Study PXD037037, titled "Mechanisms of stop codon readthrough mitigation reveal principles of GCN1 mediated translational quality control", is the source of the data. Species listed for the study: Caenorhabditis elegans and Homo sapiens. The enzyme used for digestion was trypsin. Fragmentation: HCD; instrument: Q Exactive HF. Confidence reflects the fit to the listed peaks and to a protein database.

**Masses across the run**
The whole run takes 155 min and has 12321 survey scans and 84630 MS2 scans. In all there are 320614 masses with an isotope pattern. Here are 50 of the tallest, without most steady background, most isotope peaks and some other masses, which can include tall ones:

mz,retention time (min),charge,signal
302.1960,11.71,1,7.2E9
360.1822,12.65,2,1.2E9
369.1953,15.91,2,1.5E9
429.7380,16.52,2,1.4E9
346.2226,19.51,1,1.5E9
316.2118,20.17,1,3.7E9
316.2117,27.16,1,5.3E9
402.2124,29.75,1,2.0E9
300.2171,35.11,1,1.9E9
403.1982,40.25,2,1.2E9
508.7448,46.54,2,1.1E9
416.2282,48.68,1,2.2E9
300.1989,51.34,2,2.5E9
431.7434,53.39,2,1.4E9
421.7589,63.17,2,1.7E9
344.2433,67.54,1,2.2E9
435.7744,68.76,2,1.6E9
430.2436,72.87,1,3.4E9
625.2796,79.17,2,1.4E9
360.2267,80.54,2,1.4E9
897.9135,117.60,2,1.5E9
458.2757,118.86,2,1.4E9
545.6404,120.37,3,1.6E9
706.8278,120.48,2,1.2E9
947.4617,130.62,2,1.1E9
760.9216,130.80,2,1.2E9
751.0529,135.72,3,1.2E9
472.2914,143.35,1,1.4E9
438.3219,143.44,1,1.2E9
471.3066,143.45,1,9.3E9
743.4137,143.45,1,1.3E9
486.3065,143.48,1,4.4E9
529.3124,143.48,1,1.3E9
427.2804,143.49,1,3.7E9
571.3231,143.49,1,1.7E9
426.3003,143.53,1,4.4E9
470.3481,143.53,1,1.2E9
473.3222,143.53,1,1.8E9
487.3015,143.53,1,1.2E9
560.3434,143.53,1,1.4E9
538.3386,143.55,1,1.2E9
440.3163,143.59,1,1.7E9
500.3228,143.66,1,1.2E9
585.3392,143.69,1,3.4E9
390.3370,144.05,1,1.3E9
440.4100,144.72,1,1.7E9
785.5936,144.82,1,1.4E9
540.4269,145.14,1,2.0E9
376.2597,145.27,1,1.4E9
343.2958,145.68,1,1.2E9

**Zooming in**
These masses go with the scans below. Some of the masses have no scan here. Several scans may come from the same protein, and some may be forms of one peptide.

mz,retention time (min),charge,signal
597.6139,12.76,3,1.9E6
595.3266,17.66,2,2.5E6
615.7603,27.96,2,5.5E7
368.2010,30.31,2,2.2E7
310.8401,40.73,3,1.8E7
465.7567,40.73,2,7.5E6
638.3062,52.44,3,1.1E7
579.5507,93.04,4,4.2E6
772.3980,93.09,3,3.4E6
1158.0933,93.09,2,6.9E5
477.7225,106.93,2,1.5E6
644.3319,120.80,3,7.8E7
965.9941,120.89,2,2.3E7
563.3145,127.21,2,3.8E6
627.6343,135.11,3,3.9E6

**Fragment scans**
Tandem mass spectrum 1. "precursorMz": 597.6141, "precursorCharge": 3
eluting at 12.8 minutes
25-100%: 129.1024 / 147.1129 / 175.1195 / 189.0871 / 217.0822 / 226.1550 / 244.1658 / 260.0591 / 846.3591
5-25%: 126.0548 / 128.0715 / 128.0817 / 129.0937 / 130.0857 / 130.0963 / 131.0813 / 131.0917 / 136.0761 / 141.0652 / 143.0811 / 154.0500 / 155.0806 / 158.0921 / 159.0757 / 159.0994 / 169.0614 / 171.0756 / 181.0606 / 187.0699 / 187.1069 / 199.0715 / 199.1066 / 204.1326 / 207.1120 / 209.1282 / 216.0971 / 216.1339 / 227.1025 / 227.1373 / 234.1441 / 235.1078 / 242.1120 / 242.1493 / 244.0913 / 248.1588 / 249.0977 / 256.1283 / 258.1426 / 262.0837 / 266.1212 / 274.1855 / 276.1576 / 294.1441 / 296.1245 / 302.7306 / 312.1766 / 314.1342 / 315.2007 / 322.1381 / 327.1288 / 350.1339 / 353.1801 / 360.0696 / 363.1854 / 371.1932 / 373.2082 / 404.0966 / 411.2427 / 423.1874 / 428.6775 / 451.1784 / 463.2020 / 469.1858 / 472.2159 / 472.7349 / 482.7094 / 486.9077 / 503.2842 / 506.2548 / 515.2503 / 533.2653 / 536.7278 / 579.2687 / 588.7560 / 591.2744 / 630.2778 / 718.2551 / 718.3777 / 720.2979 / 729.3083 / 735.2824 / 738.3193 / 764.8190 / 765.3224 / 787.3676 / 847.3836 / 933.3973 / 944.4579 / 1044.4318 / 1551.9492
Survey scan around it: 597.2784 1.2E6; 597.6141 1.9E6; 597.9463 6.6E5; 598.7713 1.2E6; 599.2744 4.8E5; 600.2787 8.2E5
Proposed peptides:
- SEDDRDKPESQSTAPK with an M+1 precursor [secure]
From: Nucleosome-remodeling factor subunit NURF301-like (nurf-1, Q6BER5)
Annotation: 147.1129: y1, 244.1658: y2, 315.2007: y3, 503.2842: y5, 718.3777: y7, 944.4579: y9, 472.7349: y9^2, 486.9077: y13^3, 787.3676: y14^2, 217.0822: b2, 718.2551: b6, 846.3591: b7, 472.2159: b8^2, 536.7278: b9^2, 738.3193: b13^2, 129.1024: y1-H2O, 130.0857: y1-NH3, 226.1550: y2-H2O, 227.1373: y2-NH3, 199.0715: b2-H2O, 463.2020: b8-H2O^2, 729.3083: b13-H2O^2, 764.8190: b14-H2O^2, 765.3224: b14-NH3^2, 189.0871: a2, 591.2744: precursor-H2O^3, 296.1245: internal PES-H2O, 314.1342: internal PES, 630.2778: internal PESQST

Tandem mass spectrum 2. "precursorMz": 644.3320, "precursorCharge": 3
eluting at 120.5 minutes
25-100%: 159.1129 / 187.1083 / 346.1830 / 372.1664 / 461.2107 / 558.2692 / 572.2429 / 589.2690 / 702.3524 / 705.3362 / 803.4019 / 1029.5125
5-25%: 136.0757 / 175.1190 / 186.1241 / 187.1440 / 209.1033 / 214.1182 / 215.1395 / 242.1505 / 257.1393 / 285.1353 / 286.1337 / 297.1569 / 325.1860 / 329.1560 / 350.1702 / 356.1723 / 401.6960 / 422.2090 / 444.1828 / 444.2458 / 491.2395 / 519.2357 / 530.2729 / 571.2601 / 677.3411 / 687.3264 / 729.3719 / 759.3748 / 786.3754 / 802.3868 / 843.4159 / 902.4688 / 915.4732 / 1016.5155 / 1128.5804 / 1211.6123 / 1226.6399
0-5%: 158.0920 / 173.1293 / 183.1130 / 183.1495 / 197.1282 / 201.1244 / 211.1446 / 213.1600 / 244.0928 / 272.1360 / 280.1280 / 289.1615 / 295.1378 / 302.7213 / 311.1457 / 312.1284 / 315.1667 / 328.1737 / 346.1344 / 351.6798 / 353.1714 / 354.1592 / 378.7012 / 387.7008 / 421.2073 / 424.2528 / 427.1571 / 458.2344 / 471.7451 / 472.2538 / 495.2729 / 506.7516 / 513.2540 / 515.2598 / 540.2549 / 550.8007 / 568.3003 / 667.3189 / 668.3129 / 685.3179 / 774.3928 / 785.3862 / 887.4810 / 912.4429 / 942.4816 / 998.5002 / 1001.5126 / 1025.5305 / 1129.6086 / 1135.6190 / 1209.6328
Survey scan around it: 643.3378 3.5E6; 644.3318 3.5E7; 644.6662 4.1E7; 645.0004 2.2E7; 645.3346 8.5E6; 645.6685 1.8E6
Proposed peptides:
- SVYAHFPINVTLQDGNR [secure]
From: Large ribosomal subunit protein uL6 (rpl-9, Q95Y90)
Annotation: 175.1190: y1, 289.1615: y2, 346.1830: y3, 461.2107: y4, 589.2690: y5, 295.1378: y5^2, 702.3524: y6, 351.6798: y6^2, 803.4019: y7, 902.4688: y8, 1016.5155: y9, 1226.6399: y11, 187.1083: b2, 350.1702: b3, 421.2073: b4, 558.2692: b5, 705.3362: b6, 353.1714: b6^2, 802.3868: b7, 401.6960: b7^2, 915.4732: b8, 458.2344: b8^2, 1029.5125: b9, 515.2598: b9^2, 1128.5804: b10, 158.0920: y1-NH3, 272.1360: y2-NH3, 328.1737: y3-H2O, 329.1560: y3-NH3, 444.1828: y4-NH3, 571.2601: y5-H2O, 572.2429: y5-NH3, 286.1337: y5-H2O^2, 685.3179: y6-NH3, 785.3862: y7-H2O, 786.3754: y7-NH3, 998.5002: y9-H2O, 1209.6328: y11-NH3, 540.2549: b5-H2O, 687.3264: b6-H2O, 506.7516: b9-NH3^2, 1211.6123: b11-H2O, 159.1129: a2, 530.2729: a5, 677.3411: a6, 774.3928: a7, 887.4810: a8, 1001.5126: a9, 173.1293: internal VT-CO, 183.1130: internal VT-H2O, 183.1495: internal PI-CO, 186.1241: internal NV-CO, 187.1440: internal TL-CO, 197.1282: internal TL-H2O, 201.1244: internal VT, 209.1033: internal AH, 211.1446: internal PI, 214.1182: internal NV, 215.1395: internal TL, 242.1505: internal LQ, 244.0928: internal QD, 257.1393: internal HF-CO, 285.1353: internal HF, 297.1569: internal NVT-H2O, 315.1667: internal NVT, 325.1860: internal PIN, 356.1723: internal AHF, 372.1664: internal YAH, 424.2528: internal PINV, 472.2538: internal FPIN, 495.2729: internal HFPI, 519.2357: internal YAHF, 136.0757: imm Y

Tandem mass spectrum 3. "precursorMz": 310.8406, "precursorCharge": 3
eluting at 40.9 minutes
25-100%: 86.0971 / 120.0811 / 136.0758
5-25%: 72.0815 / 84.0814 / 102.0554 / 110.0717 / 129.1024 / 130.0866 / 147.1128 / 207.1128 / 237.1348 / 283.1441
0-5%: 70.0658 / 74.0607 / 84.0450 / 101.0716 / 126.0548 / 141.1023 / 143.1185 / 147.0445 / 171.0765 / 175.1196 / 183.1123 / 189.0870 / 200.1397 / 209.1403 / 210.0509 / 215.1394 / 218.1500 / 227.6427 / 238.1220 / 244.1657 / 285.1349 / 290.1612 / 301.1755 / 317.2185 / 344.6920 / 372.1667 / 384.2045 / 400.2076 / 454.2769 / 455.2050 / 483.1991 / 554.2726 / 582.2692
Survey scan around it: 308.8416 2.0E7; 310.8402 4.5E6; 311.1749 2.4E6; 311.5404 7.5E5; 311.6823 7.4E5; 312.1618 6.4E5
Proposed peptides:
- LESFHVAK [secure]
From: Electron transfer flavoprotein subunit beta (etfb-1, Q9TXI4)
Annotation: 147.1128: y1, 74.0607: y1^2, 218.1500: y2, 317.2185: y3, 454.2769: y4, 227.6427: y4^2, 301.1755: y5^2, 344.6920: y6^2, 129.1024: y1-H2O, 130.0866: y1-NH3, 200.1397: y2-H2O, 400.2076: y7-H2O^2, 215.1394: a2, 209.1403: internal HV-CO, 237.1348: internal HV, 285.1349: internal FH, 372.1667: internal SFH, 384.2045: internal FHV, 72.0815: imm V, 84.0450: imm E-H2O, 84.0814: imm K-NH3, 86.0971: imm L/I, 102.0554: imm E, 110.0717: imm H, 120.0811: imm F

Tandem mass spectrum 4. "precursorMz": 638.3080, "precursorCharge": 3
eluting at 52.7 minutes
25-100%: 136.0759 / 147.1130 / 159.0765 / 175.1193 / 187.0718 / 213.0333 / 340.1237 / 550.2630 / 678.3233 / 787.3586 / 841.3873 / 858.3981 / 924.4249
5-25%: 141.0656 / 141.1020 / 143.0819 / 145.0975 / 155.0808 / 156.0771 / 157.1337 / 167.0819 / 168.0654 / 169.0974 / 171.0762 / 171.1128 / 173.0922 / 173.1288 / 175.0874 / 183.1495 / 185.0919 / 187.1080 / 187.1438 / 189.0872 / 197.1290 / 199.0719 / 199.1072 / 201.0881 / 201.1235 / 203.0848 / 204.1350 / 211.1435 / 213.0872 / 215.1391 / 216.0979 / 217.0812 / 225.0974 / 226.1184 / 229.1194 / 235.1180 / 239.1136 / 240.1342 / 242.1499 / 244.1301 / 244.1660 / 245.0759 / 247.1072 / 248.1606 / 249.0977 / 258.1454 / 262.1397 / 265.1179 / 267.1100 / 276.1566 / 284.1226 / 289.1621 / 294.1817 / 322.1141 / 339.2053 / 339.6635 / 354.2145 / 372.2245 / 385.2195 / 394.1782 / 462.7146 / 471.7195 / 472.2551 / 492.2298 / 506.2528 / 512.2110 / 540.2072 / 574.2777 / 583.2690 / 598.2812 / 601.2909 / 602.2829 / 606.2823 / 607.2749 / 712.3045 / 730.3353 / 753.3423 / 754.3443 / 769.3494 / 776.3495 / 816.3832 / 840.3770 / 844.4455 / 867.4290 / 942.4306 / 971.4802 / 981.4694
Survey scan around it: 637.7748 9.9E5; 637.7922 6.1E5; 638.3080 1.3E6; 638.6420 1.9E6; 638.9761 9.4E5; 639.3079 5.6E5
Proposed peptides:
- SDHPIQYTLAGEESHTK [secure]
From: serine--tRNA ligase (sars-2, G5EF77)
Annotation: 147.1130: y1, 248.1606: y2, 385.2195: y3, 472.2551: y4, 601.2909: y5, 730.3353: y6, 787.3586: y7, 394.1782: y7^2, 858.3981: y8, 971.4802: y9, 340.1237: b3, 550.2630: b5, 678.3233: b6, 339.6635: b6^2, 841.3873: b7, 942.4306: b8, 471.7195: b8^2, 769.3494: y7-H2O, 840.3770: y8-H2O, 322.1141: b3-H2O, 924.4249: b8-H2O, 462.7146: b8-H2O^2, 242.1499: internal LAG, 339.2053: internal PIQ, 136.0759: imm Y

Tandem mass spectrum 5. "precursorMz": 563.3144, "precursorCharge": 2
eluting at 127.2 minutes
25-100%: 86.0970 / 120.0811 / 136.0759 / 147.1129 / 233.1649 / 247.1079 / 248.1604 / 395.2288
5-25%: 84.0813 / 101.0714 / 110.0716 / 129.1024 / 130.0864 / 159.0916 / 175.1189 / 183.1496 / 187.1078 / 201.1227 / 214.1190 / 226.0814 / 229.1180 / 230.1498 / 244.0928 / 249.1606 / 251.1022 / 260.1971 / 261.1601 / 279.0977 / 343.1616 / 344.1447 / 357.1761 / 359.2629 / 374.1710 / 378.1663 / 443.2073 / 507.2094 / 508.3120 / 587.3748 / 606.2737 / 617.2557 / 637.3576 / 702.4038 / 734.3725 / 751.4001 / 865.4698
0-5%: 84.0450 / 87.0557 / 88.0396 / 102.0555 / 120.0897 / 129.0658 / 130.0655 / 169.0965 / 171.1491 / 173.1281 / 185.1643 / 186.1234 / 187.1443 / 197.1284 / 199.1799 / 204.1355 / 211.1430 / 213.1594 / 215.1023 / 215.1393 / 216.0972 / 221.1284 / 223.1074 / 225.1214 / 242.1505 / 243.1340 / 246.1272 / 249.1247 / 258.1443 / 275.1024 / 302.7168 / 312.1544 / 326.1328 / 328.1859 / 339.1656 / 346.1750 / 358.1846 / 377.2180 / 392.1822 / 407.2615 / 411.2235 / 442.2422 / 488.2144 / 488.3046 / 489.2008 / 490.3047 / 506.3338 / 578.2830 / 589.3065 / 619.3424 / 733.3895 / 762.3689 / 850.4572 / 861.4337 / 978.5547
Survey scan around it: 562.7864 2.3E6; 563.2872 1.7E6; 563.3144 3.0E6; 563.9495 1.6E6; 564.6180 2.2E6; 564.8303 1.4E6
Proposed peptides:
- FLYDVEVLK [secure]
From: Protein arginine N-methyltransferase 7 (prmt-7, Q9XW42)
Annotation: 147.1129: y1, 260.1971: y2, 359.2629: y3, 488.3046: y4, 587.3748: y5, 702.4038: y6, 865.4698: y7, 978.5547: y8, 261.1601: b2, 129.1024: y1-H2O, 130.0864: y1-NH3, 233.1649: a2, 185.1643: internal VL-CO, 187.1078: internal DV-CO, 201.1227: internal VE-CO, 213.1594: internal VL, 215.1023: internal DV, 229.1180: internal VE, 251.1022: internal YD-CO, 279.0977: internal YD, 326.1328: internal DVE-H2O, 328.1859: internal VEV, 344.1447: internal DVE, 378.1663: internal YDV, 392.1822: internal LYD, 507.2094: internal YDVE, 84.0450: imm E-H2O, 84.0813: imm K-NH3, 86.0970: imm L/I, 88.0396: imm D, 102.0555: imm E, 120.0811: imm F, 136.0759: imm Y

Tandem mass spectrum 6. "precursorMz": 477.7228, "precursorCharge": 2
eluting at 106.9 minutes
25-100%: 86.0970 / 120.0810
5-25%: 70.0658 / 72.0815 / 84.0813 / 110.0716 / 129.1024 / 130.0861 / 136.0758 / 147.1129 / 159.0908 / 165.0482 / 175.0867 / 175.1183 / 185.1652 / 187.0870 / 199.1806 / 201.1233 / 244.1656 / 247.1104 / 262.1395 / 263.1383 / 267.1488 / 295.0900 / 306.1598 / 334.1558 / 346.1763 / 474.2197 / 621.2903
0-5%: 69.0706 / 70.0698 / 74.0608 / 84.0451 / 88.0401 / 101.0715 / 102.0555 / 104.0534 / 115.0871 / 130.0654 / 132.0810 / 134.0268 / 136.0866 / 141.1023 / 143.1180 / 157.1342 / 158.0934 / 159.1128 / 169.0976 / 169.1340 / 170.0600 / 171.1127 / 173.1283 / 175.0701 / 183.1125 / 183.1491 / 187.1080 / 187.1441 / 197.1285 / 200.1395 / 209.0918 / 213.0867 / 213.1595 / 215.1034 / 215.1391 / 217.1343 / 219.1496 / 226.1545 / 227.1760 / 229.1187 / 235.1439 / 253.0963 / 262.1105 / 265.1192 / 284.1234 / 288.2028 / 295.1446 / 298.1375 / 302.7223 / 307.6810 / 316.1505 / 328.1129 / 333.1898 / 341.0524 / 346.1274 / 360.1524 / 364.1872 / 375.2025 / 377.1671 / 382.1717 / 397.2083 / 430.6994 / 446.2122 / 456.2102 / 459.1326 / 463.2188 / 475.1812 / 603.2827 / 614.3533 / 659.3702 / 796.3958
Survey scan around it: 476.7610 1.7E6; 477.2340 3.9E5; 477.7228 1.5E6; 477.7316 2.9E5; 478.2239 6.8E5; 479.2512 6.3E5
Proposed peptides:
- FWFPDDK [secure]
From: BPTI/Kunitz inhibitor domain-containing protein (pugs-6, Q7YWV0)
Annotation: 147.1129: y1, 262.1395: y2, 377.1671: y3, 474.2197: y4, 621.2903: y5, 334.1558: b2, 129.1024: y1-H2O, 130.0861: y1-NH3, 456.2102: y4-H2O, 603.2827: y5-H2O, 306.1598: a2, 328.1129: internal PDD, 475.1812: internal FPDD, 70.0658: imm P, 84.0813: imm K-NH3, 88.0401: imm D, 120.0810: imm F, 159.0908: imm W

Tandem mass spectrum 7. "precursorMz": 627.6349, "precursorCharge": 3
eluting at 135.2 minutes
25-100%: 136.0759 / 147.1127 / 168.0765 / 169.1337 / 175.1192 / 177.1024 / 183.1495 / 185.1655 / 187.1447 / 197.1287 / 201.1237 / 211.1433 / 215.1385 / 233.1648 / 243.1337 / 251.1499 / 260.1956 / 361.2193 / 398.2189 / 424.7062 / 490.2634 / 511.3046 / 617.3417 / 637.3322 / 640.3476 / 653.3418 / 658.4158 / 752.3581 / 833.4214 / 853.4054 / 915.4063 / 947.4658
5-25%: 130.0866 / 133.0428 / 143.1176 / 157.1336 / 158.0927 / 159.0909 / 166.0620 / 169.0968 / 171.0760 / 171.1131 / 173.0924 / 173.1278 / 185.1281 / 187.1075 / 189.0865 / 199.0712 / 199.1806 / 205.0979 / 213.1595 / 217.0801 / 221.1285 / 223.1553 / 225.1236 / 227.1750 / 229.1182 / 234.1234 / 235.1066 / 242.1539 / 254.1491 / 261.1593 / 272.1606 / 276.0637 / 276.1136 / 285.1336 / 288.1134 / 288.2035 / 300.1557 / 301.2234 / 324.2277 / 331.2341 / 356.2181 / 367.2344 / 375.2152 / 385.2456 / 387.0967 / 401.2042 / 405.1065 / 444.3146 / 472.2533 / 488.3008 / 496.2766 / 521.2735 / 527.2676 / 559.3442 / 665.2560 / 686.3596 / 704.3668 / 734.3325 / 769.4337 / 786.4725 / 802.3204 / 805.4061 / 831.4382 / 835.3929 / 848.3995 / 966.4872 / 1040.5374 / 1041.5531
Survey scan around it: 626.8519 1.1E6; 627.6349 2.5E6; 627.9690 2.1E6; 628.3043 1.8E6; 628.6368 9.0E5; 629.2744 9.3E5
Proposed peptides:
- LHFIEC(cam)DLTDFESVR [secure]
From: DeHydrogenases, Short chain (dhs-22, Q9XVS9)
Annotation: 175.1192: y1, 361.2193: y3, 490.2634: y4, 637.3322: y5, 752.3581: y6, 853.4054: y7, 966.4872: y8, 251.1499: b2, 398.2189: b3, 511.3046: b4, 640.3476: b5, 915.4063: b7, 158.0927: y1-NH3, 472.2533: y4-H2O, 835.3929: y7-H2O, 223.1553: a2, 387.0967: internal EC(cam)D-H2O, 405.1065: internal EC(cam)D, 133.0428: imm C(cam)

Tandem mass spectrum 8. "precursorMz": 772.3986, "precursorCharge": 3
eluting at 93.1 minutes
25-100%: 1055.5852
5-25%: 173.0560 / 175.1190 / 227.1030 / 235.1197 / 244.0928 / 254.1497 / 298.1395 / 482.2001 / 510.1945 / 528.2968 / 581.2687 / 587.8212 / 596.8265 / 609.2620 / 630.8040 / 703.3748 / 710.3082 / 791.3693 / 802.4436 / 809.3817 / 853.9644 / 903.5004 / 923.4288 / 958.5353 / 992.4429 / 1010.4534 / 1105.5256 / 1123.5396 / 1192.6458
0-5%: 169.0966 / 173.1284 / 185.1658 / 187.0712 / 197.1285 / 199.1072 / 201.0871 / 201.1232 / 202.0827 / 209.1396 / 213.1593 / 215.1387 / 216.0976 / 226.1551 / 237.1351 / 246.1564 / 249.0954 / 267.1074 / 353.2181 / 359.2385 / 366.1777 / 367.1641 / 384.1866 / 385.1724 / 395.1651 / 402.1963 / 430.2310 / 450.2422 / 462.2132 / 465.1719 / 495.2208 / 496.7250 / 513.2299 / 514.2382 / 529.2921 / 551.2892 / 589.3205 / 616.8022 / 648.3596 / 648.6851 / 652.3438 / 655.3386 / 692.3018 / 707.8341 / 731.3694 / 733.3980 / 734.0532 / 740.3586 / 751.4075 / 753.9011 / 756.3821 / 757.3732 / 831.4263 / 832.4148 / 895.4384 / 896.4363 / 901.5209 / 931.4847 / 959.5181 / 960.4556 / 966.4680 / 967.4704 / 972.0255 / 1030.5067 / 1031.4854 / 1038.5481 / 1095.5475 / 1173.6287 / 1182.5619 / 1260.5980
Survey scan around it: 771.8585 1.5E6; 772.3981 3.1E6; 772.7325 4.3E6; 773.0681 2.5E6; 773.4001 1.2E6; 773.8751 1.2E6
Proposed peptides:
- DGAEHVTVNSLHPGVVNTELAR [secure]
From: DeHydrogenases, Short chain (dhs-22, Q9XVS9)
Annotation: 175.1190: y1, 246.1564: y2, 359.2385: y3, 703.3748: y6, 802.4436: y7, 958.5353: y9, 1055.5852: y10, 528.2968: y10^2, 1192.6458: y11, 596.8265: y11^2, 753.9011: y14^2, 853.9644: y16^2, 903.5004: y17^2, 972.0255: y18^2, 734.0532: y21^3, 173.0560: b2, 244.0928: b3, 510.1945: b5, 609.2620: b6, 710.3082: b7, 809.3817: b8, 923.4288: b9, 462.2132: b9^2, 1010.4534: b10, 1123.5396: b11, 1260.5980: b12, 630.8040: b12^2, 707.8341: b14^2, 757.3732: b15^2, 587.8212: y11-H2O^2, 692.3018: b7-H2O, 791.3693: b8-H2O, 992.4429: b10-H2O, 496.7250: b10-H2O^2, 1105.5256: b11-H2O, 216.0976: a3, 482.2001: a5, 581.2687: a6, 1095.5475: a11, 173.1284: internal VT-CO, 201.0871: internal AE, 201.1232: internal VT, 202.0827: internal NS, 209.1396: internal HV-CO, 235.1197: internal HP, 237.1351: internal HV, 254.1497: internal PGV, 267.1074: internal EH, 353.2181: internal PGVV, 366.1777: internal EHV, 395.1651: internal GAEH, 402.1963: internal TVNS

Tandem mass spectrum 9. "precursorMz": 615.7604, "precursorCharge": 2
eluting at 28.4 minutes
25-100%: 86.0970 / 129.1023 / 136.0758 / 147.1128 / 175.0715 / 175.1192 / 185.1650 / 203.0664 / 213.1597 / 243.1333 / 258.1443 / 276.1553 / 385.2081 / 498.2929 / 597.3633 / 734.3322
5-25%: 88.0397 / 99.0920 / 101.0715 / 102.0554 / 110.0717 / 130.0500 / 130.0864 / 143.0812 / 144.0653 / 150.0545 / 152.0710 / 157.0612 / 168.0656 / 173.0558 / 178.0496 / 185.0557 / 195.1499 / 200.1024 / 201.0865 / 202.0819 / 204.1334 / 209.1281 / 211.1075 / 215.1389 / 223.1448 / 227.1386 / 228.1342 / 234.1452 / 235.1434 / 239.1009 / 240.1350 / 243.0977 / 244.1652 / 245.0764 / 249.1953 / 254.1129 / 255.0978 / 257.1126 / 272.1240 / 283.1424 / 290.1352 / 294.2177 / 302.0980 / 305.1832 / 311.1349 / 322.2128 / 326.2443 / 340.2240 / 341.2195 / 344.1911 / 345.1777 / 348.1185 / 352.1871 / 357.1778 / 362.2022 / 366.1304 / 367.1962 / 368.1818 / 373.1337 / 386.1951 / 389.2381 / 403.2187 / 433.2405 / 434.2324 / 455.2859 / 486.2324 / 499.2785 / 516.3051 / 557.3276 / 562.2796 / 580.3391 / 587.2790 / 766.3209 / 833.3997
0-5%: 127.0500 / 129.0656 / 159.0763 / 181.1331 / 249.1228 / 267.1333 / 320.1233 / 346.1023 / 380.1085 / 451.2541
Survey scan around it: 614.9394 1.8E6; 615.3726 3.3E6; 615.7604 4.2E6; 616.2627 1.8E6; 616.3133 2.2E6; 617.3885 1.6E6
Proposed peptides: unknown

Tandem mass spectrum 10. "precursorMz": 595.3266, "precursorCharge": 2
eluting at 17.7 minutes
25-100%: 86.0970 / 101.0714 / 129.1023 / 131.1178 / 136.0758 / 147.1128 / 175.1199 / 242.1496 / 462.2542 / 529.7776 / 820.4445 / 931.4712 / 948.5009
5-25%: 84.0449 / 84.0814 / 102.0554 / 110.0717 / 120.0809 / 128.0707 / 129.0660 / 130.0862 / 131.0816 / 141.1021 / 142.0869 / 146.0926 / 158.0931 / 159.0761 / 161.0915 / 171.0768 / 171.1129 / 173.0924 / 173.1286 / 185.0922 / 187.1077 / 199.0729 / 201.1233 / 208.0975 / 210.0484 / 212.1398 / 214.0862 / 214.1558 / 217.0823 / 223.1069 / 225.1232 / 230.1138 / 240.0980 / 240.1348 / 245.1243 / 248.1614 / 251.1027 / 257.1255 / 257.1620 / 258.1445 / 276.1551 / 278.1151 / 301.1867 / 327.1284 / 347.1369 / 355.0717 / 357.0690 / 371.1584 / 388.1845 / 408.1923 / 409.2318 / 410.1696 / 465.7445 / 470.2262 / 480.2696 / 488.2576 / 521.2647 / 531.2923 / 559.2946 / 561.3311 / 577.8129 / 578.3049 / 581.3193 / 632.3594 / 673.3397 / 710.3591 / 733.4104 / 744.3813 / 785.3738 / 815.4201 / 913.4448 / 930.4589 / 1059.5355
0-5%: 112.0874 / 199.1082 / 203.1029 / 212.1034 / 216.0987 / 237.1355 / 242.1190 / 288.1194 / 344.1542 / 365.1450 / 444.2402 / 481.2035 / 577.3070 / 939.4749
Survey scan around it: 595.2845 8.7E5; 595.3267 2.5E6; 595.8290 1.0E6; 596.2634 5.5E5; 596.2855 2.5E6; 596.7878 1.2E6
Proposed peptides:
- IQQSTAVK(cm)EK [favoured]
From: Large ribosomal subunit protein uL6 (rpl-9, Q95Y90), if the peptide is right
Annotation: 147.1128: y1, 276.1551: y2, 462.2542: y3, 561.3311: y4, 632.3594: y5, 733.4104: y6, 820.4445: y7, 948.5009: y8, 242.1496: b2, 129.1023: y1-H2O, 130.0862: y1-NH3, 258.1445: y2-H2O, 444.2402: y3-H2O, 931.4712: y8-NH3, 465.7445: y8-H2O^2, 1059.5355: y9-NH3, 529.7776: y9-H2O^2, 225.1232: b2-NH3, 214.1558: a2, 344.1542: internal QQS, 388.1845: internal QSTA, 84.0449: imm E-H2O, 84.0814: imm K-NH3, 86.0970: imm L/I, 101.0714: imm Q, 102.0554: imm E

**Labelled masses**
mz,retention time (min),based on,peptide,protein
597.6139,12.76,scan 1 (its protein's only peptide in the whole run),SEDDRDKPESQSTAPK with an M+1 precursor,nurf-1 (rests on one peptide)
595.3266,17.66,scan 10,IQQSTAVK(cm)EK (uncertain),"rpl-9, if the peptide is right"
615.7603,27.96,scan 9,unassigned,-
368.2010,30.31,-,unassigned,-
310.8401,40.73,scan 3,LESFHVAK,etfb-1
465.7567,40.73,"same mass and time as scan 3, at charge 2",LESFHVAK,etfb-1
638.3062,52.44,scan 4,SDHPIQYTLAGEESHTK,sars-2
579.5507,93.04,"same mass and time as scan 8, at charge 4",DGAEHVTVNSLHPGVVNTELAR,dhs-22
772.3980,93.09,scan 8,DGAEHVTVNSLHPGVVNTELAR,dhs-22
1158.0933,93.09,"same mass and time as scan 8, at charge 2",DGAEHVTVNSLHPGVVNTELAR,dhs-22
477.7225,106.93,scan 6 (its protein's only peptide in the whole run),FWFPDDK,pugs-6 (rests on one peptide)
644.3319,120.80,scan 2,SVYAHFPINVTLQDGNR,rpl-9
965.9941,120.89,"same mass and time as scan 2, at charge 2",SVYAHFPINVTLQDGNR,rpl-9
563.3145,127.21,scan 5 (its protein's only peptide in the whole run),FLYDVEVLK,prmt-7 (rests on one peptide)
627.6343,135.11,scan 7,LHFIEC(cam)DLTDFESVR,dhs-22

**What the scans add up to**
- Scans 7 and 8: 2 peptides of DeHydrogenases, Short chain (dhs-22, Q9XVS9). These scans cover residues 100-114 and 231-252 of its 333 residues.